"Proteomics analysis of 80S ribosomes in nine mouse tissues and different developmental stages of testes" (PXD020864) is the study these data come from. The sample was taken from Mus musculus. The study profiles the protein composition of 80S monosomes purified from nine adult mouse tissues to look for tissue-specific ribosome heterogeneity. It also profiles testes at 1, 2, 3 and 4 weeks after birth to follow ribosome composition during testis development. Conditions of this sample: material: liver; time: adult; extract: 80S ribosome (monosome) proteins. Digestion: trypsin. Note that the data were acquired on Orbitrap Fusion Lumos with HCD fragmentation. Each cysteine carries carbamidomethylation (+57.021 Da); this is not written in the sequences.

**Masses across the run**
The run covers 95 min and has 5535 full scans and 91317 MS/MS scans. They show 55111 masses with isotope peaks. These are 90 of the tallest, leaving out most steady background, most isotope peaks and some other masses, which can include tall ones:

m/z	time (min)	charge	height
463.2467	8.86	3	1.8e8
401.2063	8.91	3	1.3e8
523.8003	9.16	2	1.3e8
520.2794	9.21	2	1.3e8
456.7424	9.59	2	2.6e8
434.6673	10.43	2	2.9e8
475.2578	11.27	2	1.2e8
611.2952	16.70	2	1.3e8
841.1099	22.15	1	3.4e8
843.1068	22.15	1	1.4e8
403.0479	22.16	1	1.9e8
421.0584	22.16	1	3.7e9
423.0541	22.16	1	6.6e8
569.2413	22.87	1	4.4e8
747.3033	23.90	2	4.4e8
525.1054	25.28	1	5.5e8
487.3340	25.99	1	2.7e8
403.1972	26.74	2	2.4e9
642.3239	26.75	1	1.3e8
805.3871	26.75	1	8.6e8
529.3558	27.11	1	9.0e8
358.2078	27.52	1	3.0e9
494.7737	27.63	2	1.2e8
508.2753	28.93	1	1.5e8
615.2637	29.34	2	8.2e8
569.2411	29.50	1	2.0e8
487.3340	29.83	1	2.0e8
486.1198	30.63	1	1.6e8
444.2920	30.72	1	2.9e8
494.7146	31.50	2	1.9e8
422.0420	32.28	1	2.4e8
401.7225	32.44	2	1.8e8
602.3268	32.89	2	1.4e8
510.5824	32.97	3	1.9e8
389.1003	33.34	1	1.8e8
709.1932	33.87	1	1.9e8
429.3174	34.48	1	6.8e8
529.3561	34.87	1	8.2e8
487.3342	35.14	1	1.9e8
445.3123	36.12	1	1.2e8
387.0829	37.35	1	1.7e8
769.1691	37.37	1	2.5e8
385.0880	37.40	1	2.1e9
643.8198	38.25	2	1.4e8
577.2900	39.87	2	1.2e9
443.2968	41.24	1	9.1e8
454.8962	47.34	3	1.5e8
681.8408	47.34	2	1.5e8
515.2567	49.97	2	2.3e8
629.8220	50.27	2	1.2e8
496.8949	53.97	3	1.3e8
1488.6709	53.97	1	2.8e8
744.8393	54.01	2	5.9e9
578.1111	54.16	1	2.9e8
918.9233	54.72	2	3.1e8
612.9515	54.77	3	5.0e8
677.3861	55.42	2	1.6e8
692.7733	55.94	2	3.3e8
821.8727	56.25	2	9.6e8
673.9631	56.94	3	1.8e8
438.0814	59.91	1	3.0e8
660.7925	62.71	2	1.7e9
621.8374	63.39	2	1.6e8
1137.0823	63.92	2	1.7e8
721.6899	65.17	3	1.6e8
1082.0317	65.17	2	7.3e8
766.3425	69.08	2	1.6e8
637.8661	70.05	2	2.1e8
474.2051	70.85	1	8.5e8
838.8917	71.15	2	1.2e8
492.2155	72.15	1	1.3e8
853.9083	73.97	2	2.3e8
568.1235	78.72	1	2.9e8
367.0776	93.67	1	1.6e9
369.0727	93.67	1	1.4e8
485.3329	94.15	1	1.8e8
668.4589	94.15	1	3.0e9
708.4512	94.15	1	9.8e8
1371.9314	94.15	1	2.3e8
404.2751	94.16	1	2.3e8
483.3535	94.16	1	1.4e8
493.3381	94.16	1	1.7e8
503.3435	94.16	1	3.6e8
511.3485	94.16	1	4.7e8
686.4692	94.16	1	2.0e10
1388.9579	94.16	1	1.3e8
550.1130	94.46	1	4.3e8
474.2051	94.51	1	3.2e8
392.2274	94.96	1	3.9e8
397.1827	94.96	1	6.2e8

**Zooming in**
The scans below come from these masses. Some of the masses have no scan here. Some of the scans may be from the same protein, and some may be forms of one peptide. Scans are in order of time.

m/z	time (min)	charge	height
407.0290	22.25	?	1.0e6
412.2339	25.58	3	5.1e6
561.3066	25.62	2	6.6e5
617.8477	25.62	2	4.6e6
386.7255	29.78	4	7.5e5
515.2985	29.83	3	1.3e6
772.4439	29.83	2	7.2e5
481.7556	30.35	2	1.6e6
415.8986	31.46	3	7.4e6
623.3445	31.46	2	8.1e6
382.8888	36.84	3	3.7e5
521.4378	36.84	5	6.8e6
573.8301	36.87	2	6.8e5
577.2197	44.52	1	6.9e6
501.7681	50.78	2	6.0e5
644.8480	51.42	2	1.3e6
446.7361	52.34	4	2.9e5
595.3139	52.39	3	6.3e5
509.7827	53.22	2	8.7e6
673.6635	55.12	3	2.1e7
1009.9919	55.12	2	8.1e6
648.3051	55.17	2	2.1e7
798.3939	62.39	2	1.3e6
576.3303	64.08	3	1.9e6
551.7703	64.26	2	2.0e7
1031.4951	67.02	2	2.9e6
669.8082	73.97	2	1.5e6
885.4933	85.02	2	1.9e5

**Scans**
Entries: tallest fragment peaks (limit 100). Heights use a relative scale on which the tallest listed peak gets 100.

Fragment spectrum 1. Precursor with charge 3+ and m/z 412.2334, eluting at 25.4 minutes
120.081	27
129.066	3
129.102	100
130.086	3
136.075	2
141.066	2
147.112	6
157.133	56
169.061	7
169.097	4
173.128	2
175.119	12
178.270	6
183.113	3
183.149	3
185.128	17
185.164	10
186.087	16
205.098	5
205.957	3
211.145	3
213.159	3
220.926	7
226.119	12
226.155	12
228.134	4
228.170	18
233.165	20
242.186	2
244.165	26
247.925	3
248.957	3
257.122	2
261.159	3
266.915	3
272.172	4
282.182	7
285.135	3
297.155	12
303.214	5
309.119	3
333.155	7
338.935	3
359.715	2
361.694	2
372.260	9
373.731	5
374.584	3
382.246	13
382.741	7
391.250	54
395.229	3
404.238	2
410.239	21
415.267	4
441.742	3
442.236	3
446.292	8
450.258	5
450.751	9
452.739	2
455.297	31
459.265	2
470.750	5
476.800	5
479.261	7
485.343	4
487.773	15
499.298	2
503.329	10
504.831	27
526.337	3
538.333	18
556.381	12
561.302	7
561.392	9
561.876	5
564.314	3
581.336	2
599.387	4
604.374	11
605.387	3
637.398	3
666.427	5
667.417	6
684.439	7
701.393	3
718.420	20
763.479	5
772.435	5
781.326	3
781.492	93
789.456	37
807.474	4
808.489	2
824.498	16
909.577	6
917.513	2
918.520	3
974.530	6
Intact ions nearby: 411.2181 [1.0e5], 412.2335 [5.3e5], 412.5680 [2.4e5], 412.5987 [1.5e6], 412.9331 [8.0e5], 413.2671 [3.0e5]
Assignment: IFGQANTSLKR
How sure: confident, 99%
Labelled peaks:
120.081	imm F
175.119	y1
233.165	a2
257.122	internal GQA
261.159	b2
303.214	y2
333.155	internal FGQ
359.715	y6(2+)
395.229	y7(2+)
450.258	y8-H2O(2+)
450.751	y8-NH3(2+)
459.265	y8(2+)
479.261	y9-NH3(2+)
487.773	y9(2+)
503.329	y4
561.302	y10(2+)
604.374	y5
701.393	y6-NH3
718.420	y6
772.435	y7-NH3
789.456	y7
917.513	y8
918.520	y8 iso1
974.530	y9

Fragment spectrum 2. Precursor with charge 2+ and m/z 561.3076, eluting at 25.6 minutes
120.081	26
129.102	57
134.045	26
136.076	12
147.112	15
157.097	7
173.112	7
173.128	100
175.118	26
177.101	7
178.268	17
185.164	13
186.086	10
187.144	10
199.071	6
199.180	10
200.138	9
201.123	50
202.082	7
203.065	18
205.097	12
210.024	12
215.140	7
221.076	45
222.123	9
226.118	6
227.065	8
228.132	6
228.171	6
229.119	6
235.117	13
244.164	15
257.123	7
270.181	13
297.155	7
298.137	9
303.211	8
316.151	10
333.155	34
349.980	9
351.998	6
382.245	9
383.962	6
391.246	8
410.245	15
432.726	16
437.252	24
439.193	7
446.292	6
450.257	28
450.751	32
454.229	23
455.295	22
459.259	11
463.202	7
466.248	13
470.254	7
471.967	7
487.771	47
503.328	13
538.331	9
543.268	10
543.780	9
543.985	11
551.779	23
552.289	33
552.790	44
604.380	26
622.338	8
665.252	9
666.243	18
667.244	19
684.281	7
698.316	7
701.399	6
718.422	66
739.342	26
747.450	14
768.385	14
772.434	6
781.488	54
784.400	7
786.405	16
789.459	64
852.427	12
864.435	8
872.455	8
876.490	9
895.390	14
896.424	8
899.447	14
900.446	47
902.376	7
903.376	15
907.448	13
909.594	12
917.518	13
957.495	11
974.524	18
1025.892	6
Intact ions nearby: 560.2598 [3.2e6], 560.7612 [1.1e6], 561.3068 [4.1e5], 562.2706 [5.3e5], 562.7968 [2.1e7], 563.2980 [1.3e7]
Against scan 1, this peptide measures about 113.08 Da lighter. Recurring here: scan 1's y4, y5, y6, y7, y8, y8(2+), y9 and y9(2+).
Assignment: FGQANTSLKR
How sure: confident, 99%
Labelled peaks:
120.081	imm F
175.118	y1
177.101	a2
205.097	b2
257.123	internal GQA
303.211	y2
333.155	b3
450.257	y8-H2O(2+)
450.751	y8-NH3(2+)
459.259	y8(2+)
487.771	y9(2+)
503.328	y4
552.790	precursor-NH3(2+)
604.380	y5
701.399	y6-NH3
718.422	y6
772.434	y7-NH3
789.459	y7
917.518	y8
957.495	y9-NH3
974.524	y9

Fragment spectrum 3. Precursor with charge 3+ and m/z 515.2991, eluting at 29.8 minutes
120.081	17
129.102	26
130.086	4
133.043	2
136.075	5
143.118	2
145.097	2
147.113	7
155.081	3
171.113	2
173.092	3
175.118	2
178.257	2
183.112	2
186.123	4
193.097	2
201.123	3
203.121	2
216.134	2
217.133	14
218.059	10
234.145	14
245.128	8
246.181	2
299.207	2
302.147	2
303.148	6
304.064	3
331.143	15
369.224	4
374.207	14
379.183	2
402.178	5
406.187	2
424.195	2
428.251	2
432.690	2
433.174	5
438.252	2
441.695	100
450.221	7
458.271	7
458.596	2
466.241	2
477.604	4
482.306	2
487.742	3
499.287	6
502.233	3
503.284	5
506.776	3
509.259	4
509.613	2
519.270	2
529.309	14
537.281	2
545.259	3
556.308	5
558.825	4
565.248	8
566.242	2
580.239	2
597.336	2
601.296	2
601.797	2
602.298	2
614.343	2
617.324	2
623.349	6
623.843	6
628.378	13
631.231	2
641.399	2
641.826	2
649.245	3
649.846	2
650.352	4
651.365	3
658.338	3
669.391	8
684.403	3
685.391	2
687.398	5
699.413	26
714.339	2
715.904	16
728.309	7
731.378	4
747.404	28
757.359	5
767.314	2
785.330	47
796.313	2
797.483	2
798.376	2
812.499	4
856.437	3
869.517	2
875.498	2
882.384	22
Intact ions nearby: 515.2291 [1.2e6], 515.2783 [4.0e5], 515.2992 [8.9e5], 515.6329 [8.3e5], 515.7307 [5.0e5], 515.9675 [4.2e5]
Assignment: LGKEAGLKPFEQVK
How sure: confident, 99%
Labelled peaks:
120.081	imm F
129.102	y1-H2O
130.086	y1-NH3
143.118	a2
147.113	y1
171.113	b2
246.181	y2
299.207	b3
374.207	y6(2+)
428.251	b4
438.252	y7(2+)
458.596	y12(3+)
477.604	y13(3+)
499.287	b5
502.233	internal PFEQ
503.284	y4
556.308	b6
558.825	y10(2+)
601.296	internal PFEQV
614.343	y11-H2O(2+)
623.349	y11(2+)
641.399	a7
650.352	y5
669.391	b7
687.398	y12(2+)
715.904	y13(2+)
747.404	y6
797.483	b8
875.498	y7
Another precursor seems to contribute: FPGYDSESK, charge 2, m/z 515.23; its peaks: y2 234.145, b2 245.128, b3 302.147, y4 450.221, y5 565.248, b5 580.239, y6 728.309, y7 785.330, b7 796.313, y8 882.384

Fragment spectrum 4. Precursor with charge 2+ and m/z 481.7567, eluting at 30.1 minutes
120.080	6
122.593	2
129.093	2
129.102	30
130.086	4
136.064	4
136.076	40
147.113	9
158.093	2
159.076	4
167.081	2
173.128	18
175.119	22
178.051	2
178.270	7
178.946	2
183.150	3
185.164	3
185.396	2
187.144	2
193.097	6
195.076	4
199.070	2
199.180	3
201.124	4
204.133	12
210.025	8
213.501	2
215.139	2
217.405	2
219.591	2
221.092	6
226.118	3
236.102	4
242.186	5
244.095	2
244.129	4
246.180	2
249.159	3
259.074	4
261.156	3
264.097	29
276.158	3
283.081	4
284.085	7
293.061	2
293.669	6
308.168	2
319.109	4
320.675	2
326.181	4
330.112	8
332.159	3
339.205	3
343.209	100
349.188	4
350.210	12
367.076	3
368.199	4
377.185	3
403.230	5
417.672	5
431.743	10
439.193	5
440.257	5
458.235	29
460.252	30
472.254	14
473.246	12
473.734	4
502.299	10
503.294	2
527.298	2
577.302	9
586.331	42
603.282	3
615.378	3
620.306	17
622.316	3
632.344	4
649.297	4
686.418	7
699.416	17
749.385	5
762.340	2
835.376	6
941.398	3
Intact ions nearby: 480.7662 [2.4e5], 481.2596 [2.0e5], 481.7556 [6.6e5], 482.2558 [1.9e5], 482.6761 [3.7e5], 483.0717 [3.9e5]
Assignment: [Carbamyl]-GYLKDPAR
How sure: fairly confident, 85%
Labelled peaks:
136.076	imm Y
158.093	y1-NH3
175.119	y1
236.102	a2
242.186	internal LK
244.129	internal KD
264.097	b2
293.669	y5(2+)
326.181	y3-NH3
343.209	y3
349.188	a3
350.210	y6(2+)
377.185	b3
431.743	y7(2+)
458.235	y4
473.246	precursor-NH3(2+)
586.331	y5
603.282	b5-NH3
620.306	b5
699.416	y6

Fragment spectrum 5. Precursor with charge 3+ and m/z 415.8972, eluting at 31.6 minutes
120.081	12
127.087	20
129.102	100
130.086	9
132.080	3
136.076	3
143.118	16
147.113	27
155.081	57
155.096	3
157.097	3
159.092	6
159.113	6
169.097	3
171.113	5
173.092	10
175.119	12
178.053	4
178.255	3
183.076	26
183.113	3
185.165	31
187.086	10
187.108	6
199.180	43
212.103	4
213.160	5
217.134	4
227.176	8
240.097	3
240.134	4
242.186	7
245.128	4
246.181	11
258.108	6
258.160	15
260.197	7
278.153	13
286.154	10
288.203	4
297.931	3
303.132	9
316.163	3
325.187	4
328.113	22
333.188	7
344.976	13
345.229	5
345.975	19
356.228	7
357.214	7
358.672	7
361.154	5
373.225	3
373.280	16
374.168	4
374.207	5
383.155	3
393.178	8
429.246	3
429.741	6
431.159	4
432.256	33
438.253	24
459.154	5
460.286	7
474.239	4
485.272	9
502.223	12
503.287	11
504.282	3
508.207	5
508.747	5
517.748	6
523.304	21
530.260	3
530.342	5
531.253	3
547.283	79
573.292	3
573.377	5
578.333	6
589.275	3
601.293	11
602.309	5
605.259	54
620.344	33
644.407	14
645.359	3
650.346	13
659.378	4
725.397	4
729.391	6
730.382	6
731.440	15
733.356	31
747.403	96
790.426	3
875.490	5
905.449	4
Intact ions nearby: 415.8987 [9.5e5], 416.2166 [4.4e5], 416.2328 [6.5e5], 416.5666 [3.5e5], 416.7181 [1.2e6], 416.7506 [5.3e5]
Compared with scan 3, the neutral mass is about 298.21 Da lighter. Recurring here: scan 3's y1, y2, y4, y5, y6, y6(2+), y7 and y7(2+). Moved by the same mass: that scan's b6 to 258.108 (b3 here).
Assignment: EAGLKPFEQVK
How sure: confident, 99%
Labelled peaks:
120.081	imm F
129.102	y1-H2O
130.086	y1-NH3
147.113	y1
173.092	a2
183.076	b2-H2O
240.097	b3-H2O
246.181	y2
258.108	b3
356.228	y3-H2O
357.214	y3-NH3
373.225	internal KPF
374.168	internal PFE
374.207	y6(2+)
429.246	y7-H2O(2+)
429.741	y7-NH3(2+)
438.253	y7(2+)
485.272	y4-H2O
503.287	y4
523.304	y9(2+)
578.333	b6-H2O
601.293	internal PFEQV
650.346	y5
725.397	b7-H2O
729.391	y6-H2O
730.382	y6-NH3
747.403	y6
875.490	y7

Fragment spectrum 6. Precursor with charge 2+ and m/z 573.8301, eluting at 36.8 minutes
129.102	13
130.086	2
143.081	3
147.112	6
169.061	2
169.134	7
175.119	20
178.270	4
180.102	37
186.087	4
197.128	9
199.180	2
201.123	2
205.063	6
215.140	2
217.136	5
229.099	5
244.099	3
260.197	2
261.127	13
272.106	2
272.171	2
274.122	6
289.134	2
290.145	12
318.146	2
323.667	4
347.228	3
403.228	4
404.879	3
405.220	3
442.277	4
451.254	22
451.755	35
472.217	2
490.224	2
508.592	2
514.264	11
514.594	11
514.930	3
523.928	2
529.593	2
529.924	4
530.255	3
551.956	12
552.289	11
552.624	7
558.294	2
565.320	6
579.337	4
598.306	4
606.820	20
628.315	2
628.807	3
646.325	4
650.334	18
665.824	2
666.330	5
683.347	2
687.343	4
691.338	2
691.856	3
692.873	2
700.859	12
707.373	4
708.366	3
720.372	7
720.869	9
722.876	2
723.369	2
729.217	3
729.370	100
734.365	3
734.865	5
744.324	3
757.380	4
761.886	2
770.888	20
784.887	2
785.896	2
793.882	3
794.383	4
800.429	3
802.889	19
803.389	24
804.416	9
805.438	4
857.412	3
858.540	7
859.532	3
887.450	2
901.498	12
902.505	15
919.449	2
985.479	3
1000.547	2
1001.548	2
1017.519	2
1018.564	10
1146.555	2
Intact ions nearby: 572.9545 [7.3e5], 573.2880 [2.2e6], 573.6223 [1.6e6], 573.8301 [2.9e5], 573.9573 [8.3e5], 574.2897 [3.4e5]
Assignment: KCGVEIISLK
How sure: fairly confident, 90%
Labelled peaks:
129.102	y1-H2O
130.086	y1-NH3
147.112	y1
260.197	y2
272.106	b2-NH3
289.134	b2
347.228	y3
565.320	precursor-NH3(2+)
687.343	b6
800.429	b7
858.540	y8
887.450	b8
1000.547	b9
1001.548	y9-NH3
1018.564	y9
Another precursor seems to contribute: AAMLGQEDPPQHGLPR, charge 3, m/z 572.95; its peaks: b2 143.081, y1 175.119, y2 272.171, b3 274.122, y4 442.277, y5 579.337, y8 901.498

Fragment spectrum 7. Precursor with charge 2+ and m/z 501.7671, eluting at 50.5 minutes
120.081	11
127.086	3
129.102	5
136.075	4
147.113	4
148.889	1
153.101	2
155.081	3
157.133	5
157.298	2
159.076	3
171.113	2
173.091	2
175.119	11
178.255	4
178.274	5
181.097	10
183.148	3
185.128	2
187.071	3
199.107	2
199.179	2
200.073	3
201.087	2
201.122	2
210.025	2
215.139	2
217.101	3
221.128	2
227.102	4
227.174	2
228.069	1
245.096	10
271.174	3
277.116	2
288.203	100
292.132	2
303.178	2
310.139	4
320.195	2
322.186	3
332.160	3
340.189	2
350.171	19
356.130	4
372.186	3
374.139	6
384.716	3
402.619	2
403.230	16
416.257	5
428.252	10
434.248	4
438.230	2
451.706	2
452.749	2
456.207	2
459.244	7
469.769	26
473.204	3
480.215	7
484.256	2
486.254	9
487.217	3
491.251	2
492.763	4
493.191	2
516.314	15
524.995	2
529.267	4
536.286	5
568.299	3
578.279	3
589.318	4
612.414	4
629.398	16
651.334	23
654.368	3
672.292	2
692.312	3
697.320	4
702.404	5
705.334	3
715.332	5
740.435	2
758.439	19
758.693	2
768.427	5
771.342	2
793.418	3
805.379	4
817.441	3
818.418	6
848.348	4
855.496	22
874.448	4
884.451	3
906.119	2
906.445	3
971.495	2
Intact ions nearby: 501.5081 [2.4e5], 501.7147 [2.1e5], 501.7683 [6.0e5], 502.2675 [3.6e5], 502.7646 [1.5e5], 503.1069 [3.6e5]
Assignment: M[Oxidation]PELIDIR
How sure: confident, 99%
Labelled peaks:
175.119	y1
181.097	b2-CH4SO
199.107	internal PE-CO
199.179	internal LI-CO
217.101	a2
227.102	internal PE
227.174	internal LI
245.096	b2
271.174	y2-NH3
288.203	y2
310.139	b3-CH4SO
340.189	internal PEL
356.130	b3-H2O
374.139	b3
403.230	y3
428.252	y7(2+)
469.769	precursor-CH4SO(2+)
487.217	b4
492.763	precursor-H2O(2+)
516.314	y4
568.299	internal PELID
629.398	y5
651.334	b6-CH4SO
697.320	b6-H2O
715.332	b6
740.435	y6-H2O
758.439	y6
855.496	y7

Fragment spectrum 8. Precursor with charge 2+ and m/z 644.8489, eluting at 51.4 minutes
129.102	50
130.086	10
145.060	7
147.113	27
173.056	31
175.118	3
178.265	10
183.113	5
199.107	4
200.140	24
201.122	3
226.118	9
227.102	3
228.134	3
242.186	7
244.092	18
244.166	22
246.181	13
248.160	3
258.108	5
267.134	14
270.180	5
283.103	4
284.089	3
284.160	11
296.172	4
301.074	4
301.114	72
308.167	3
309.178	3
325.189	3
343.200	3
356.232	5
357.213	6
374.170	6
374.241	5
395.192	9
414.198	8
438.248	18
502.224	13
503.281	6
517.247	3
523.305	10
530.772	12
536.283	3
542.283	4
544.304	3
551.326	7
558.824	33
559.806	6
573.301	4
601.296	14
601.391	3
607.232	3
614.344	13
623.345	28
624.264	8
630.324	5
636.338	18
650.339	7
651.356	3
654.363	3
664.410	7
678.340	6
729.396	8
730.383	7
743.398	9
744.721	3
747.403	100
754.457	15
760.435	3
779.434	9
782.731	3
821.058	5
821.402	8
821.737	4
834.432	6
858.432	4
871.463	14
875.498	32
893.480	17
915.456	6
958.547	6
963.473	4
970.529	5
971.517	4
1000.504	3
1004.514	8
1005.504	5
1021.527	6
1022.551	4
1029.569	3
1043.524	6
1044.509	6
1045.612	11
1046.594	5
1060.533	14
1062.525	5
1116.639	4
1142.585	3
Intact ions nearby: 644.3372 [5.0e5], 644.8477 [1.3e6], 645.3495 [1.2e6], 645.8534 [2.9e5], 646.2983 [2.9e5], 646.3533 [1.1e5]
Compared with scan 5, this peptide measures about 43.01 Da heavier. Shared peaks include that scan's y1, y2, y4, y6, y7, y7(2+) and y9(2+). Moved by the same mass: that scan's b3 to 301.114.
Assignment: [Carbamyl]-EAGLKPFEQVK
How sure: fairly confident, 90%
Labelled peaks:
129.102	y1-H2O
130.086	y1-NH3
145.060	a1
147.113	y1
173.056	b1
200.140	internal QV-CO
228.134	internal QV
242.186	internal LK
244.092	b2
246.181	y2
258.108	internal EQ
283.103	b3-H2O
301.114	b3
357.213	y3-NH3
374.170	internal PFE
374.241	y3
414.198	b4
438.248	y7(2+)
503.281	y4
523.305	y9(2+)
558.824	y10(2+)
601.296	internal PFEQV
636.338	precursor-NH3(2+)
729.396	y6-H2O
730.383	y6-NH3
747.403	y6
875.498	y7
915.456	b8
1043.524	b9
1045.612	y9
1116.639	y10
1142.585	b10

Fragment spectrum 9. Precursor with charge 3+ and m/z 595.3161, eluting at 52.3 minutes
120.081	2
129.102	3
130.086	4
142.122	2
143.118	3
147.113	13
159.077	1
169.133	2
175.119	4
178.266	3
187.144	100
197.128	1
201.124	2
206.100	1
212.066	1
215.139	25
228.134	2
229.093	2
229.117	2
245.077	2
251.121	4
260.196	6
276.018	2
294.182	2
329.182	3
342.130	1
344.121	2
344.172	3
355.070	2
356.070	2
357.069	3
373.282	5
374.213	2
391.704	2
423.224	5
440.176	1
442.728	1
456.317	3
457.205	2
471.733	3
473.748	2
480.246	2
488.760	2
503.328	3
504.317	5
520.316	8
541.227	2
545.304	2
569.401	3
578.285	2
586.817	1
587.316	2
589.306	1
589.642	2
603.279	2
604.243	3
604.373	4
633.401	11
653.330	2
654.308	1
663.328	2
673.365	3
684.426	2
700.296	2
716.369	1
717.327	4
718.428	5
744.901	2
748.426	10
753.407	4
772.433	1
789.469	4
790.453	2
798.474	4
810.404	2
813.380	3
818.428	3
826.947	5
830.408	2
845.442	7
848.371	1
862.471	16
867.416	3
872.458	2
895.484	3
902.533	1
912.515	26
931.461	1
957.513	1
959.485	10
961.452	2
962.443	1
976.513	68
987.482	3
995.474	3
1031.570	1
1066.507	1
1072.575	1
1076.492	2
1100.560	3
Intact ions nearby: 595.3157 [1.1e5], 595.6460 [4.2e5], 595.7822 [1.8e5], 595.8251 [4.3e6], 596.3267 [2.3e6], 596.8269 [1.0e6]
Relative to scan 1, the neutral mass is about 549.25 Da heavier. The peaks in common include that scan's y1, y4, y5, y6 and y7. Moved by the same mass: scan 1's b2 to 810.404 (b6 here).
Assignment: MFDRIFGQANTSLKR
How sure: fairly confident, 90%
Labelled peaks:
120.081	imm F
175.119	y1
251.121	a2
294.182	y5-NH3(2+)
503.328	y4
589.306	precursor-H2O(3+)
589.642	precursor-NH3(3+)
604.373	y5
663.328	b5
718.428	y6
744.901	y13-NH3(2+)
753.407	y13(2+)
772.433	y7-NH3
789.469	y7
810.404	b6
818.428	y14-NH3(2+)
826.947	y14(2+)
867.416	b7
957.513	y9-NH3
995.474	b8
1066.507	b9
Another precursor seems to contribute: TLNNDIM[Oxidation]LIK, charge 2, m/z 595.83; its peaks: y1 147.113, b2 215.139, y2 260.196, b3 329.182, y3 373.282, y4 520.316, y5 633.401, y6 748.426, y7 862.471, y8 976.513

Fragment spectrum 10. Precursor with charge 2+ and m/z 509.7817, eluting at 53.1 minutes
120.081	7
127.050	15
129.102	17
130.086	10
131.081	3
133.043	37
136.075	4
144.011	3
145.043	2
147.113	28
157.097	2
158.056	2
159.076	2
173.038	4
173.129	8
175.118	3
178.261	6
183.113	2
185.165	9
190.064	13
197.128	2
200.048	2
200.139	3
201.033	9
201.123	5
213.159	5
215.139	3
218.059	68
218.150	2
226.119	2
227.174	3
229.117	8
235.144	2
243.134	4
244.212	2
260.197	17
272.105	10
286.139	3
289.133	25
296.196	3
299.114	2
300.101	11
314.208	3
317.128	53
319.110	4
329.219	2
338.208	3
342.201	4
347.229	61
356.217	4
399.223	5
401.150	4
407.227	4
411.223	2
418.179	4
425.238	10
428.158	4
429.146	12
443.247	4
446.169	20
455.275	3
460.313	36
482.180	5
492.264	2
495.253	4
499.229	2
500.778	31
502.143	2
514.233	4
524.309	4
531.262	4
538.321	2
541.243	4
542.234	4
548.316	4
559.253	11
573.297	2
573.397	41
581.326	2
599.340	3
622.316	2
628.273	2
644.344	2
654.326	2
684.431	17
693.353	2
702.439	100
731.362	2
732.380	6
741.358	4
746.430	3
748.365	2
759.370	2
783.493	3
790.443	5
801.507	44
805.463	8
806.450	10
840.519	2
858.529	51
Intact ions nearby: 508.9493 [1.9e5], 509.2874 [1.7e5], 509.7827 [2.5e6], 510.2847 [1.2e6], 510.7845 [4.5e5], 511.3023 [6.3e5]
Against scan 6, this peptide measures about 128.10 Da lighter. The peaks in common include that scan's y1, y2, y3 and y8. Moved by the same mass: scan 6's b6 to 559.253 (b5 here), b8 to 759.370 (b7 here).
Assignment: CGVEIISLK
How sure: confident, 99%
Labelled peaks:
129.102	y1-H2O
130.086	y1-NH3
133.043	a1
147.113	y1
157.097	internal GV
173.129	internal IS-CO
183.113	internal IS-H2O
190.064	a2
200.048	b2-H2O
201.123	internal IS
215.139	internal EI-CO
218.059	b2
227.174	internal II
229.117	internal VE
243.134	internal EI
260.197	y2
286.139	internal GVE
289.133	a3
296.196	internal IIS-H2O
299.114	b3-H2O
314.208	internal IIS
317.128	b3
329.219	y3-H2O
338.208	internal EII-H2O
342.201	internal VEI
347.229	y3
356.217	internal EII
399.223	internal GVEI
428.158	b4-H2O
443.247	internal EIIS
446.169	b4
460.313	y4
500.778	precursor-H2O(2+)
531.262	a5
541.243	b5-H2O
559.253	b5
573.397	y5
654.326	b6-H2O
684.431	y6-H2O
702.439	y6
741.358	b7-H2O
759.370	b7
783.493	y7-H2O
801.507	y7
840.519	y8-H2O
858.529	y8

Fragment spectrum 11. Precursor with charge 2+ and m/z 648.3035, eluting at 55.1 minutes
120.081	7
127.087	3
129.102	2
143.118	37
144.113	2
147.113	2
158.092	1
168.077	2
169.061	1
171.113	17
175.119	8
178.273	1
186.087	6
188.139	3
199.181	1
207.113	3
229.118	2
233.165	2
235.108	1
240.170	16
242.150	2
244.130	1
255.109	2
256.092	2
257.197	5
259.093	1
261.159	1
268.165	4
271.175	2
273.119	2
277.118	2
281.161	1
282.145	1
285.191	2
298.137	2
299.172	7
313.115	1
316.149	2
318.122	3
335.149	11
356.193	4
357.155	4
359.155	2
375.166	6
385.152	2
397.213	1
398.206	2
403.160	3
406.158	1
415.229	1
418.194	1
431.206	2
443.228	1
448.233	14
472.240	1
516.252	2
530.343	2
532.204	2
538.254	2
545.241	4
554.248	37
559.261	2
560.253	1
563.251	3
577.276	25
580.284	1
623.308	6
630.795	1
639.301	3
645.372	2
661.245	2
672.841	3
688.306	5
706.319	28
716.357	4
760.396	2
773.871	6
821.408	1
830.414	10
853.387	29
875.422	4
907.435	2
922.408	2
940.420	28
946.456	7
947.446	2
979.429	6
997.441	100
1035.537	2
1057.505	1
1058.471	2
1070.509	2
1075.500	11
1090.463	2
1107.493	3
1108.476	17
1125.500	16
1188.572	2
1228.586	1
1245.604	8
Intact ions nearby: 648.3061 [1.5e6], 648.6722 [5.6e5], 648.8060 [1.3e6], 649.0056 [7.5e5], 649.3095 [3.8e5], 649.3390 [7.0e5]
Assignment: GLQGSFEELCR
How sure: confident, 99%
Labelled peaks:
120.081	imm F
143.118	a2
158.092	y1-NH3
171.113	b2
175.119	y1
186.087	internal QG
207.113	internal SF-CO
235.108	internal SF
242.150	internal LQ
255.109	internal QGS-H2O
259.093	internal EE
271.175	a3
273.119	internal QGS
277.118	internal FE
281.161	b3-H2O
282.145	b3-NH3
299.172	b3
318.122	y2-NH3
335.149	y2
356.193	b4
406.158	internal FEE
415.229	a5
418.194	y6-H2O(2+)
431.206	y3-NH3
443.228	b5
448.233	y3
532.204	internal EELC
554.248	y9-H2O(2+)
559.261	y4-H2O
560.253	y4-NH3
563.251	y9(2+)
577.276	y4
639.301	precursor-H2O(2+)
688.306	y5-H2O
706.319	y5
853.387	y6
922.408	y7-H2O
940.420	y7
979.429	y8-H2O
997.441	y8
1107.493	y9-H2O
1108.476	y9-NH3
1125.500	y9

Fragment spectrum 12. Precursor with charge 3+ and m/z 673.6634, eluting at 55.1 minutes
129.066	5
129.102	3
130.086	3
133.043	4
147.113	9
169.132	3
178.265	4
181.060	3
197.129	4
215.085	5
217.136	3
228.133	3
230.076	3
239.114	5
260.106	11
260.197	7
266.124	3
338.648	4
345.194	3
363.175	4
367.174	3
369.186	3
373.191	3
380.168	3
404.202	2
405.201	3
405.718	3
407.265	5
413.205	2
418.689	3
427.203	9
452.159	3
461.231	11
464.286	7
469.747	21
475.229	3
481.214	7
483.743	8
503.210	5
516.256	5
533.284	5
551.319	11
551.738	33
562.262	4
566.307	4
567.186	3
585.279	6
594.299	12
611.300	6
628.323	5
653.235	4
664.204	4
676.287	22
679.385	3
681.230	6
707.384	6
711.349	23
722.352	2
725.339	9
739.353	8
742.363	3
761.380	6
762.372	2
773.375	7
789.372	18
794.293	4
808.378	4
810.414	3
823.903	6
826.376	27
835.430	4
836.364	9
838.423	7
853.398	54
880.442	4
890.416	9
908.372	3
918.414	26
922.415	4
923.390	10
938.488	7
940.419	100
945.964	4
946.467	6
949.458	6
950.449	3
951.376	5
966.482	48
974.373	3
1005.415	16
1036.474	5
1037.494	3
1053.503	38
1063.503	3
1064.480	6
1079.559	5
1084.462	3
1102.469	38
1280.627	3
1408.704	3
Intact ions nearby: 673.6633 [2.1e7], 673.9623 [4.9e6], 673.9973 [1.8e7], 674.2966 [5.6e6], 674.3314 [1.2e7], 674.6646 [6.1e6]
Assignment: GAMITHQNIINDCSGFIK
How sure: confident, 99%
Labelled peaks:
129.066	b2
129.102	y1-H2O
130.086	y1-NH3
133.043	imm C(cam)
147.113	y1
228.133	internal NI
230.076	internal ND
239.114	internal TH
260.106	b3
260.197	y2
266.124	internal HQ
345.194	a4
367.174	internal THQ
373.191	b4
380.168	internal HQN
407.265	y3
418.689	b8-NH3(2+)
427.203	b8(2+)
452.159	internal CSGF
464.286	y4
475.229	b9-NH3(2+)
481.214	internal THQN
483.743	b9(2+)
551.319	y5
611.300	b6
711.349	y6
739.353	b7
773.375	y13(2+)
823.903	y14(2+)
826.376	y7
836.364	b8-NH3
853.398	b8
880.442	y15(2+)
922.415	y8-H2O
923.390	y8-NH3
938.488	a9
940.419	y8
945.964	y16(2+)
946.467	y16(2+) iso1
949.458	b9-NH3
966.482	b9
1036.474	y9-NH3
1053.503	y9
1079.559	b10
1280.627	y11

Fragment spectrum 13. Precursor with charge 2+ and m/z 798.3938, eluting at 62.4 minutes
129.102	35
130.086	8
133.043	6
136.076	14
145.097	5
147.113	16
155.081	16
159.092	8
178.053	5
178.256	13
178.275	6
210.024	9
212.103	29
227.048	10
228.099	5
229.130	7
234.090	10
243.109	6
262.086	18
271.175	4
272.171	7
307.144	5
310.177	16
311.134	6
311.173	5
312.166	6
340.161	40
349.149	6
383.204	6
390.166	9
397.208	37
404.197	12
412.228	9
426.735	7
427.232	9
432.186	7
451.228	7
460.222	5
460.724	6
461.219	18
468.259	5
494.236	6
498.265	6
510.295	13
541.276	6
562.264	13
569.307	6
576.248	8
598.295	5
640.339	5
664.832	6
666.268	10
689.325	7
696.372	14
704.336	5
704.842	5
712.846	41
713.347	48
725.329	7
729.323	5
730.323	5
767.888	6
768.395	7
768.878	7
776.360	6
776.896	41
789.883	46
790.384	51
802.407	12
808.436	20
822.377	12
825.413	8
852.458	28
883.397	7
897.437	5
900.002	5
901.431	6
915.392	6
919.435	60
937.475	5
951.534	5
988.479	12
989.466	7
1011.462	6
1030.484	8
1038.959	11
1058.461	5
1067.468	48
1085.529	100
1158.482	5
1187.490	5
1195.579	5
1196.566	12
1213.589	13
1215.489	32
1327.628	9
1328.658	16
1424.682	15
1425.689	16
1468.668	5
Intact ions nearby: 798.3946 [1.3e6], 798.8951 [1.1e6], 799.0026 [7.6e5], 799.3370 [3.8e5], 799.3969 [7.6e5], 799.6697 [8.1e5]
Assignment: K[Carbamyl]PNQPYEWISYK
How sure: fairly confident, 85%
Labelled peaks:
129.102	y1-H2O
130.086	y1-NH3
136.076	imm Y
147.113	y1
159.092	imm W
310.177	y2
340.161	internal PNQ
383.204	b3
390.166	internal PYE
397.208	y3
494.236	b4-NH3
510.295	y4
576.248	internal PYEW
598.295	y9-H2O(2+)
689.325	internal PYEWI
696.372	y5
704.336	y11-NH3(2+)
704.842	y11-NH3(2+) iso1
712.846	y11(2+)
713.347	y11(2+) iso1
729.323	internal PNQPYE
776.360	internal PYEWIS
789.883	precursor-NH3(2+)
790.384	precursor-NH3(2+) iso1
825.413	y6
883.397	b7-NH3
988.479	y7
1085.529	y8
1195.579	y9-H2O
1196.566	y9-NH3
1213.589	y9
1327.628	y10
1424.682	y11
1425.689	y11 iso1

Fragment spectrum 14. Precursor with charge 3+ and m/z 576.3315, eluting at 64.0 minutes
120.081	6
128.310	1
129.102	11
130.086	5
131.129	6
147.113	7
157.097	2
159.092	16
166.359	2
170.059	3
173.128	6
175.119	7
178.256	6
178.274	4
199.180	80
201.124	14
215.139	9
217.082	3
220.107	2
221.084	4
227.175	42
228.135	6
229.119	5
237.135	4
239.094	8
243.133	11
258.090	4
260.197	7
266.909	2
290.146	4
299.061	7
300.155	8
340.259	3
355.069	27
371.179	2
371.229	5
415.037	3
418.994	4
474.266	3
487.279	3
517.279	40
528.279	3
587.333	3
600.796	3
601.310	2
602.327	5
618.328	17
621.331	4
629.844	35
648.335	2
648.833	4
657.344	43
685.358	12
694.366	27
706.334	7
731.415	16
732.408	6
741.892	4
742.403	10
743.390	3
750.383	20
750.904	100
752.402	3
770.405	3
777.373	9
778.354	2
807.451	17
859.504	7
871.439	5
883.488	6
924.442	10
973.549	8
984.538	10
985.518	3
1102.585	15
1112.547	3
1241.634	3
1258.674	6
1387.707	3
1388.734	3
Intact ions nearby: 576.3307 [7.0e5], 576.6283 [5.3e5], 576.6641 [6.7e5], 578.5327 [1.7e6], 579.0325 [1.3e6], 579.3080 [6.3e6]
Assignment: LLLEGVENKLTPCLK
How sure: confident, 99%
Labelled peaks:
129.102	y1-H2O
130.086	y1-NH3
147.113	y1
157.097	internal GV
199.180	a2
201.124	internal VE-CO
215.139	internal LT
227.175	b2
229.119	internal VE
243.133	internal LE
258.090	internal PC
260.197	y2
300.155	internal LEG
340.259	b3
487.279	y8(2+)
517.279	y4
618.328	y5
621.331	y11-NH3(2+)
629.844	y11(2+)
685.358	y12-H2O(2+)
694.366	y12(2+)
731.415	y6
750.904	y13(2+)
807.451	y14(2+)
859.504	y7
973.549	y8
1102.585	y9
1258.674	y11

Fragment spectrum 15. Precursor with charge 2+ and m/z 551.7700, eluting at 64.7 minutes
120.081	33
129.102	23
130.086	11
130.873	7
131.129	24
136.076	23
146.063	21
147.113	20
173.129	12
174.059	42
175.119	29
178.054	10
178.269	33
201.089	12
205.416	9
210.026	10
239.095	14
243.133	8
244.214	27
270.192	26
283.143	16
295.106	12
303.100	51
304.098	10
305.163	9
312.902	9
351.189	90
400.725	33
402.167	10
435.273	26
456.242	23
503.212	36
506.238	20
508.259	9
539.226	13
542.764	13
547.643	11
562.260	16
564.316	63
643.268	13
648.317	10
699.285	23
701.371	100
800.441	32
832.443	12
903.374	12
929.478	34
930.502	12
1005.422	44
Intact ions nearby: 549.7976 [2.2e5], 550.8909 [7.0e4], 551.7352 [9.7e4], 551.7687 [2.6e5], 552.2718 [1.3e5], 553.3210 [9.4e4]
Assignment: [Acetyl]-MEVHELFR
How sure: confident, 99%
Labelled peaks:
120.081	imm F
146.063	a1
174.059	b1
175.119	y1
243.133	internal EL
303.100	b2
305.163	y2-NH3
351.189	y5(2+)
400.725	y6(2+)
402.167	b3
435.273	y3
456.242	y7-H2O(2+)
539.226	b4
542.764	precursor-H2O(2+)
564.316	y4
701.371	y5
800.441	y6
929.478	y7

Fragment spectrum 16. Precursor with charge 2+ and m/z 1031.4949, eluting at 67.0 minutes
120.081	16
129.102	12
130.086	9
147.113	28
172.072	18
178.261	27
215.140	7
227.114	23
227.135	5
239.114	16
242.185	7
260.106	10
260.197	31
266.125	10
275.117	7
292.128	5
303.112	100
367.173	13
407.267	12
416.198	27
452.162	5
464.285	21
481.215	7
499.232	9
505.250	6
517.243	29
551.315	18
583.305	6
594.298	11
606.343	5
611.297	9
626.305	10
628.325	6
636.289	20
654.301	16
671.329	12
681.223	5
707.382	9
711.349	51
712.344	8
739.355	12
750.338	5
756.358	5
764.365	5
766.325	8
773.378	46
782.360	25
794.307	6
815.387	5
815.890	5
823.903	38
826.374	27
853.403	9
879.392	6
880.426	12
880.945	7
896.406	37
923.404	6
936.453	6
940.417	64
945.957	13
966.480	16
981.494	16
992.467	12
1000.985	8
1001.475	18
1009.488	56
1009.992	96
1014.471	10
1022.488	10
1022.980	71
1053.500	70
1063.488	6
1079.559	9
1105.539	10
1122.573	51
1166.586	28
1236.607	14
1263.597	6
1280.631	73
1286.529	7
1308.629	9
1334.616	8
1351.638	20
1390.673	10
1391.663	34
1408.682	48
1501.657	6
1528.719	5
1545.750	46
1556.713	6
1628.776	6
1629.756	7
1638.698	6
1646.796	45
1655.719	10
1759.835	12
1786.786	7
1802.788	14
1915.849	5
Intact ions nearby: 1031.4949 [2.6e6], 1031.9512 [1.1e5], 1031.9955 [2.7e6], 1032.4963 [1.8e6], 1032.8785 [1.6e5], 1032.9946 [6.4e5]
Compared with scan 12, the neutral mass is about 43.01 Da heavier. Shared peaks include that scan's y6, y7, y8, y9, y11, y13(2+), y14(2+) and y16(2+). Shifted by that mass: scan 12's b2 to 172.072, b3 to 303.112, b4 to 416.198, b6 to 654.301, b7 to 782.360.
Assignment: [Carbamyl]-GAMITHQNIINDCSGFIK
How sure: leaning, 65%
Labelled peaks:
120.081	imm F
129.102	y1-H2O
130.086	y1-NH3
147.113	y1
172.072	b2
215.140	internal IT
239.114	internal TH
242.185	y2-H2O
260.197	y2
266.125	internal HQ
275.117	a3
292.128	internal SGF
303.112	b3
367.173	internal THQ
407.267	y3
416.198	b4
452.162	internal CSGF
464.285	y4
481.215	internal THQN
499.232	b5-H2O
505.250	b9(2+)
517.243	b5
551.315	y5
626.305	a6
636.289	b6-H2O
654.301	b6
711.349	y6
773.378	y13(2+)
782.360	b7
815.387	y14-NH3(2+)
815.890	y14-NH3(2+) iso1
823.903	y14(2+)
826.374	y7
896.406	b8
923.404	y8-NH3
940.417	y8
945.957	y16(2+)
981.494	a9
992.467	b9-NH3
1009.488	b9
1022.488	precursor-H2O(2+)
1022.980	precursor-NH3(2+)
1053.500	y9
1105.539	b10-NH3
1122.573	b10
1166.586	y10
1236.607	b11
1263.597	y11-NH3
1280.631	y11
1334.616	b12-NH3
1351.638	b12
1390.673	y12-H2O
1391.663	y12-NH3
1408.682	y12
1528.719	y13-NH3
1545.750	y13
1628.776	y14-H2O
1629.756	y14-NH3
1638.698	b15-NH3
1646.796	y14
1655.719	b15
1802.788	b16

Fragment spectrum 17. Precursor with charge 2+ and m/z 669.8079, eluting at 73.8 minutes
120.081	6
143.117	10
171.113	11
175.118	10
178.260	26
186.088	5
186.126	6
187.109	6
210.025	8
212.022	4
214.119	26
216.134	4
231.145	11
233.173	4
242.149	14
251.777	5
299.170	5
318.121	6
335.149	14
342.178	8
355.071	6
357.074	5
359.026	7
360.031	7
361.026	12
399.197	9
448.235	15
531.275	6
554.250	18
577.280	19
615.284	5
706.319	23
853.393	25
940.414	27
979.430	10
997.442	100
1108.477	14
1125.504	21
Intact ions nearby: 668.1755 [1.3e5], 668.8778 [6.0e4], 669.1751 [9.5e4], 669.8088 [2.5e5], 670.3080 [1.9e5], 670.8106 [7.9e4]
Relative to scan 11, the neutral mass is about 43.01 Da heavier. Shared peaks include that scan's y2, y3, y4, y5, y6, y7, y8 and y9. Shifted by that mass: scan 11's b2 to 214.119, b3 to 342.178, b4 to 399.197.
Assignment: [Carbamyl]-GLQGSFEELCR
How sure: fairly confident, 90%
Labelled peaks:
120.081	imm F
175.118	y1
186.088	internal QG
186.126	a2
214.119	b2
242.149	internal LQ
299.170	internal LQG
318.121	y2-NH3
335.149	y2
342.178	b3
399.197	b4
448.235	y3
554.250	y9-H2O(2+)
577.280	y4
615.284	b6-H2O
706.319	y5
853.393	y6
940.414	y7
979.430	y8-H2O
997.442	y8
1108.477	y9-NH3
1125.504	y9

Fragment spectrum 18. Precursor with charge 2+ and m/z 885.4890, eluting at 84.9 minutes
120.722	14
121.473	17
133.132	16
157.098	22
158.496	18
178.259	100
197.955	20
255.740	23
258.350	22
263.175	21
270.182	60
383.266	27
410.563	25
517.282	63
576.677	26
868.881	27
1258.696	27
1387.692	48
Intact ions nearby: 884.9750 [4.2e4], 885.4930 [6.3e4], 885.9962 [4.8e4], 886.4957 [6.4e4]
Assignment: [Carbamyl]-LLLEGVENKLTPCLK
How sure: tentative, 40%
Labelled peaks:
157.098	b1
270.182	b2
383.266	b3
517.282	y4
1258.696	y11

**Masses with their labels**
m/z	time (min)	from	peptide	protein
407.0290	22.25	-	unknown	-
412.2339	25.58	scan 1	IFGQANTSLKR	Acsl1
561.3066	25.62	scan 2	FGQANTSLKR	Acsl1
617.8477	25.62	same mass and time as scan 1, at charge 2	IFGQANTSLKR	Acsl1
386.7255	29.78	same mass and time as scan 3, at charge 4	LGKEAGLKPFEQVK	Acsl1
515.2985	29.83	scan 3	LGKEAGLKPFEQVK	Acsl1
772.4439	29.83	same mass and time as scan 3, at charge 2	LGKEAGLKPFEQVK	Acsl1
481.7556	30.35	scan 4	[Carbamyl]-GYLKDPAR	Acsl1
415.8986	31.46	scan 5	EAGLKPFEQVK	Acsl1
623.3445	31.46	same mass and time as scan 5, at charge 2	EAGLKPFEQVK	Acsl1
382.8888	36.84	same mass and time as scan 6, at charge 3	KCGVEIISLK	Acsl1
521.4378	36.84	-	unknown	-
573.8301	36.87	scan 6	KCGVEIISLK	Acsl1
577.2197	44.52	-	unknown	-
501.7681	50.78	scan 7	M[Oxidation]PELIDIR	Acsl1
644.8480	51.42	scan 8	[Carbamyl]-EAGLKPFEQVK	Acsl1
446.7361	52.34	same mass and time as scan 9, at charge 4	MFDRIFGQANTSLKR	Acsl1
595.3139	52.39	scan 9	MFDRIFGQANTSLKR	Acsl1
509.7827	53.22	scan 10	CGVEIISLK	Acsl1
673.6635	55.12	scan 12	GAMITHQNIINDCSGFIK	Acsl1
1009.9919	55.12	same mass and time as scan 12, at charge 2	GAMITHQNIINDCSGFIK	Acsl1
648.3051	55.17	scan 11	GLQGSFEELCR	Acsl1
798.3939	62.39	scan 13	K[Carbamyl]PNQPYEWISYK	Acsl1
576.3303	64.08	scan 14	LLLEGVENKLTPCLK	Acsl1
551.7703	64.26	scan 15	[Acetyl]-MEVHELFR	Acsl1
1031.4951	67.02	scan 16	[Carbamyl]-GAMITHQNIINDCSGFIK (uncertain)	Acsl1, if the peptide is right
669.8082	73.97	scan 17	[Carbamyl]-GLQGSFEELCR	Acsl1
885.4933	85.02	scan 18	[Carbamyl]-LLLEGVENKLTPCLK (only a guess)	Acsl1, if the peptide is right

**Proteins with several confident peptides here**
- Scans 1, 2, 3, 4, 5, 6, 7, 8, 9, 10, 11, 12, 13, 14, 15 and 17: 14 peptides of Long-chain-fatty-acid--CoA ligase 1 (Acsl1, P41216). These scans cover residues 1-8, 12-19, 114-125, 209-223, 241-250, 286-303, 374-388, 519-526, 617-627 and 642-655 of its 699 residues. Scans 16 and 18 may belong here too.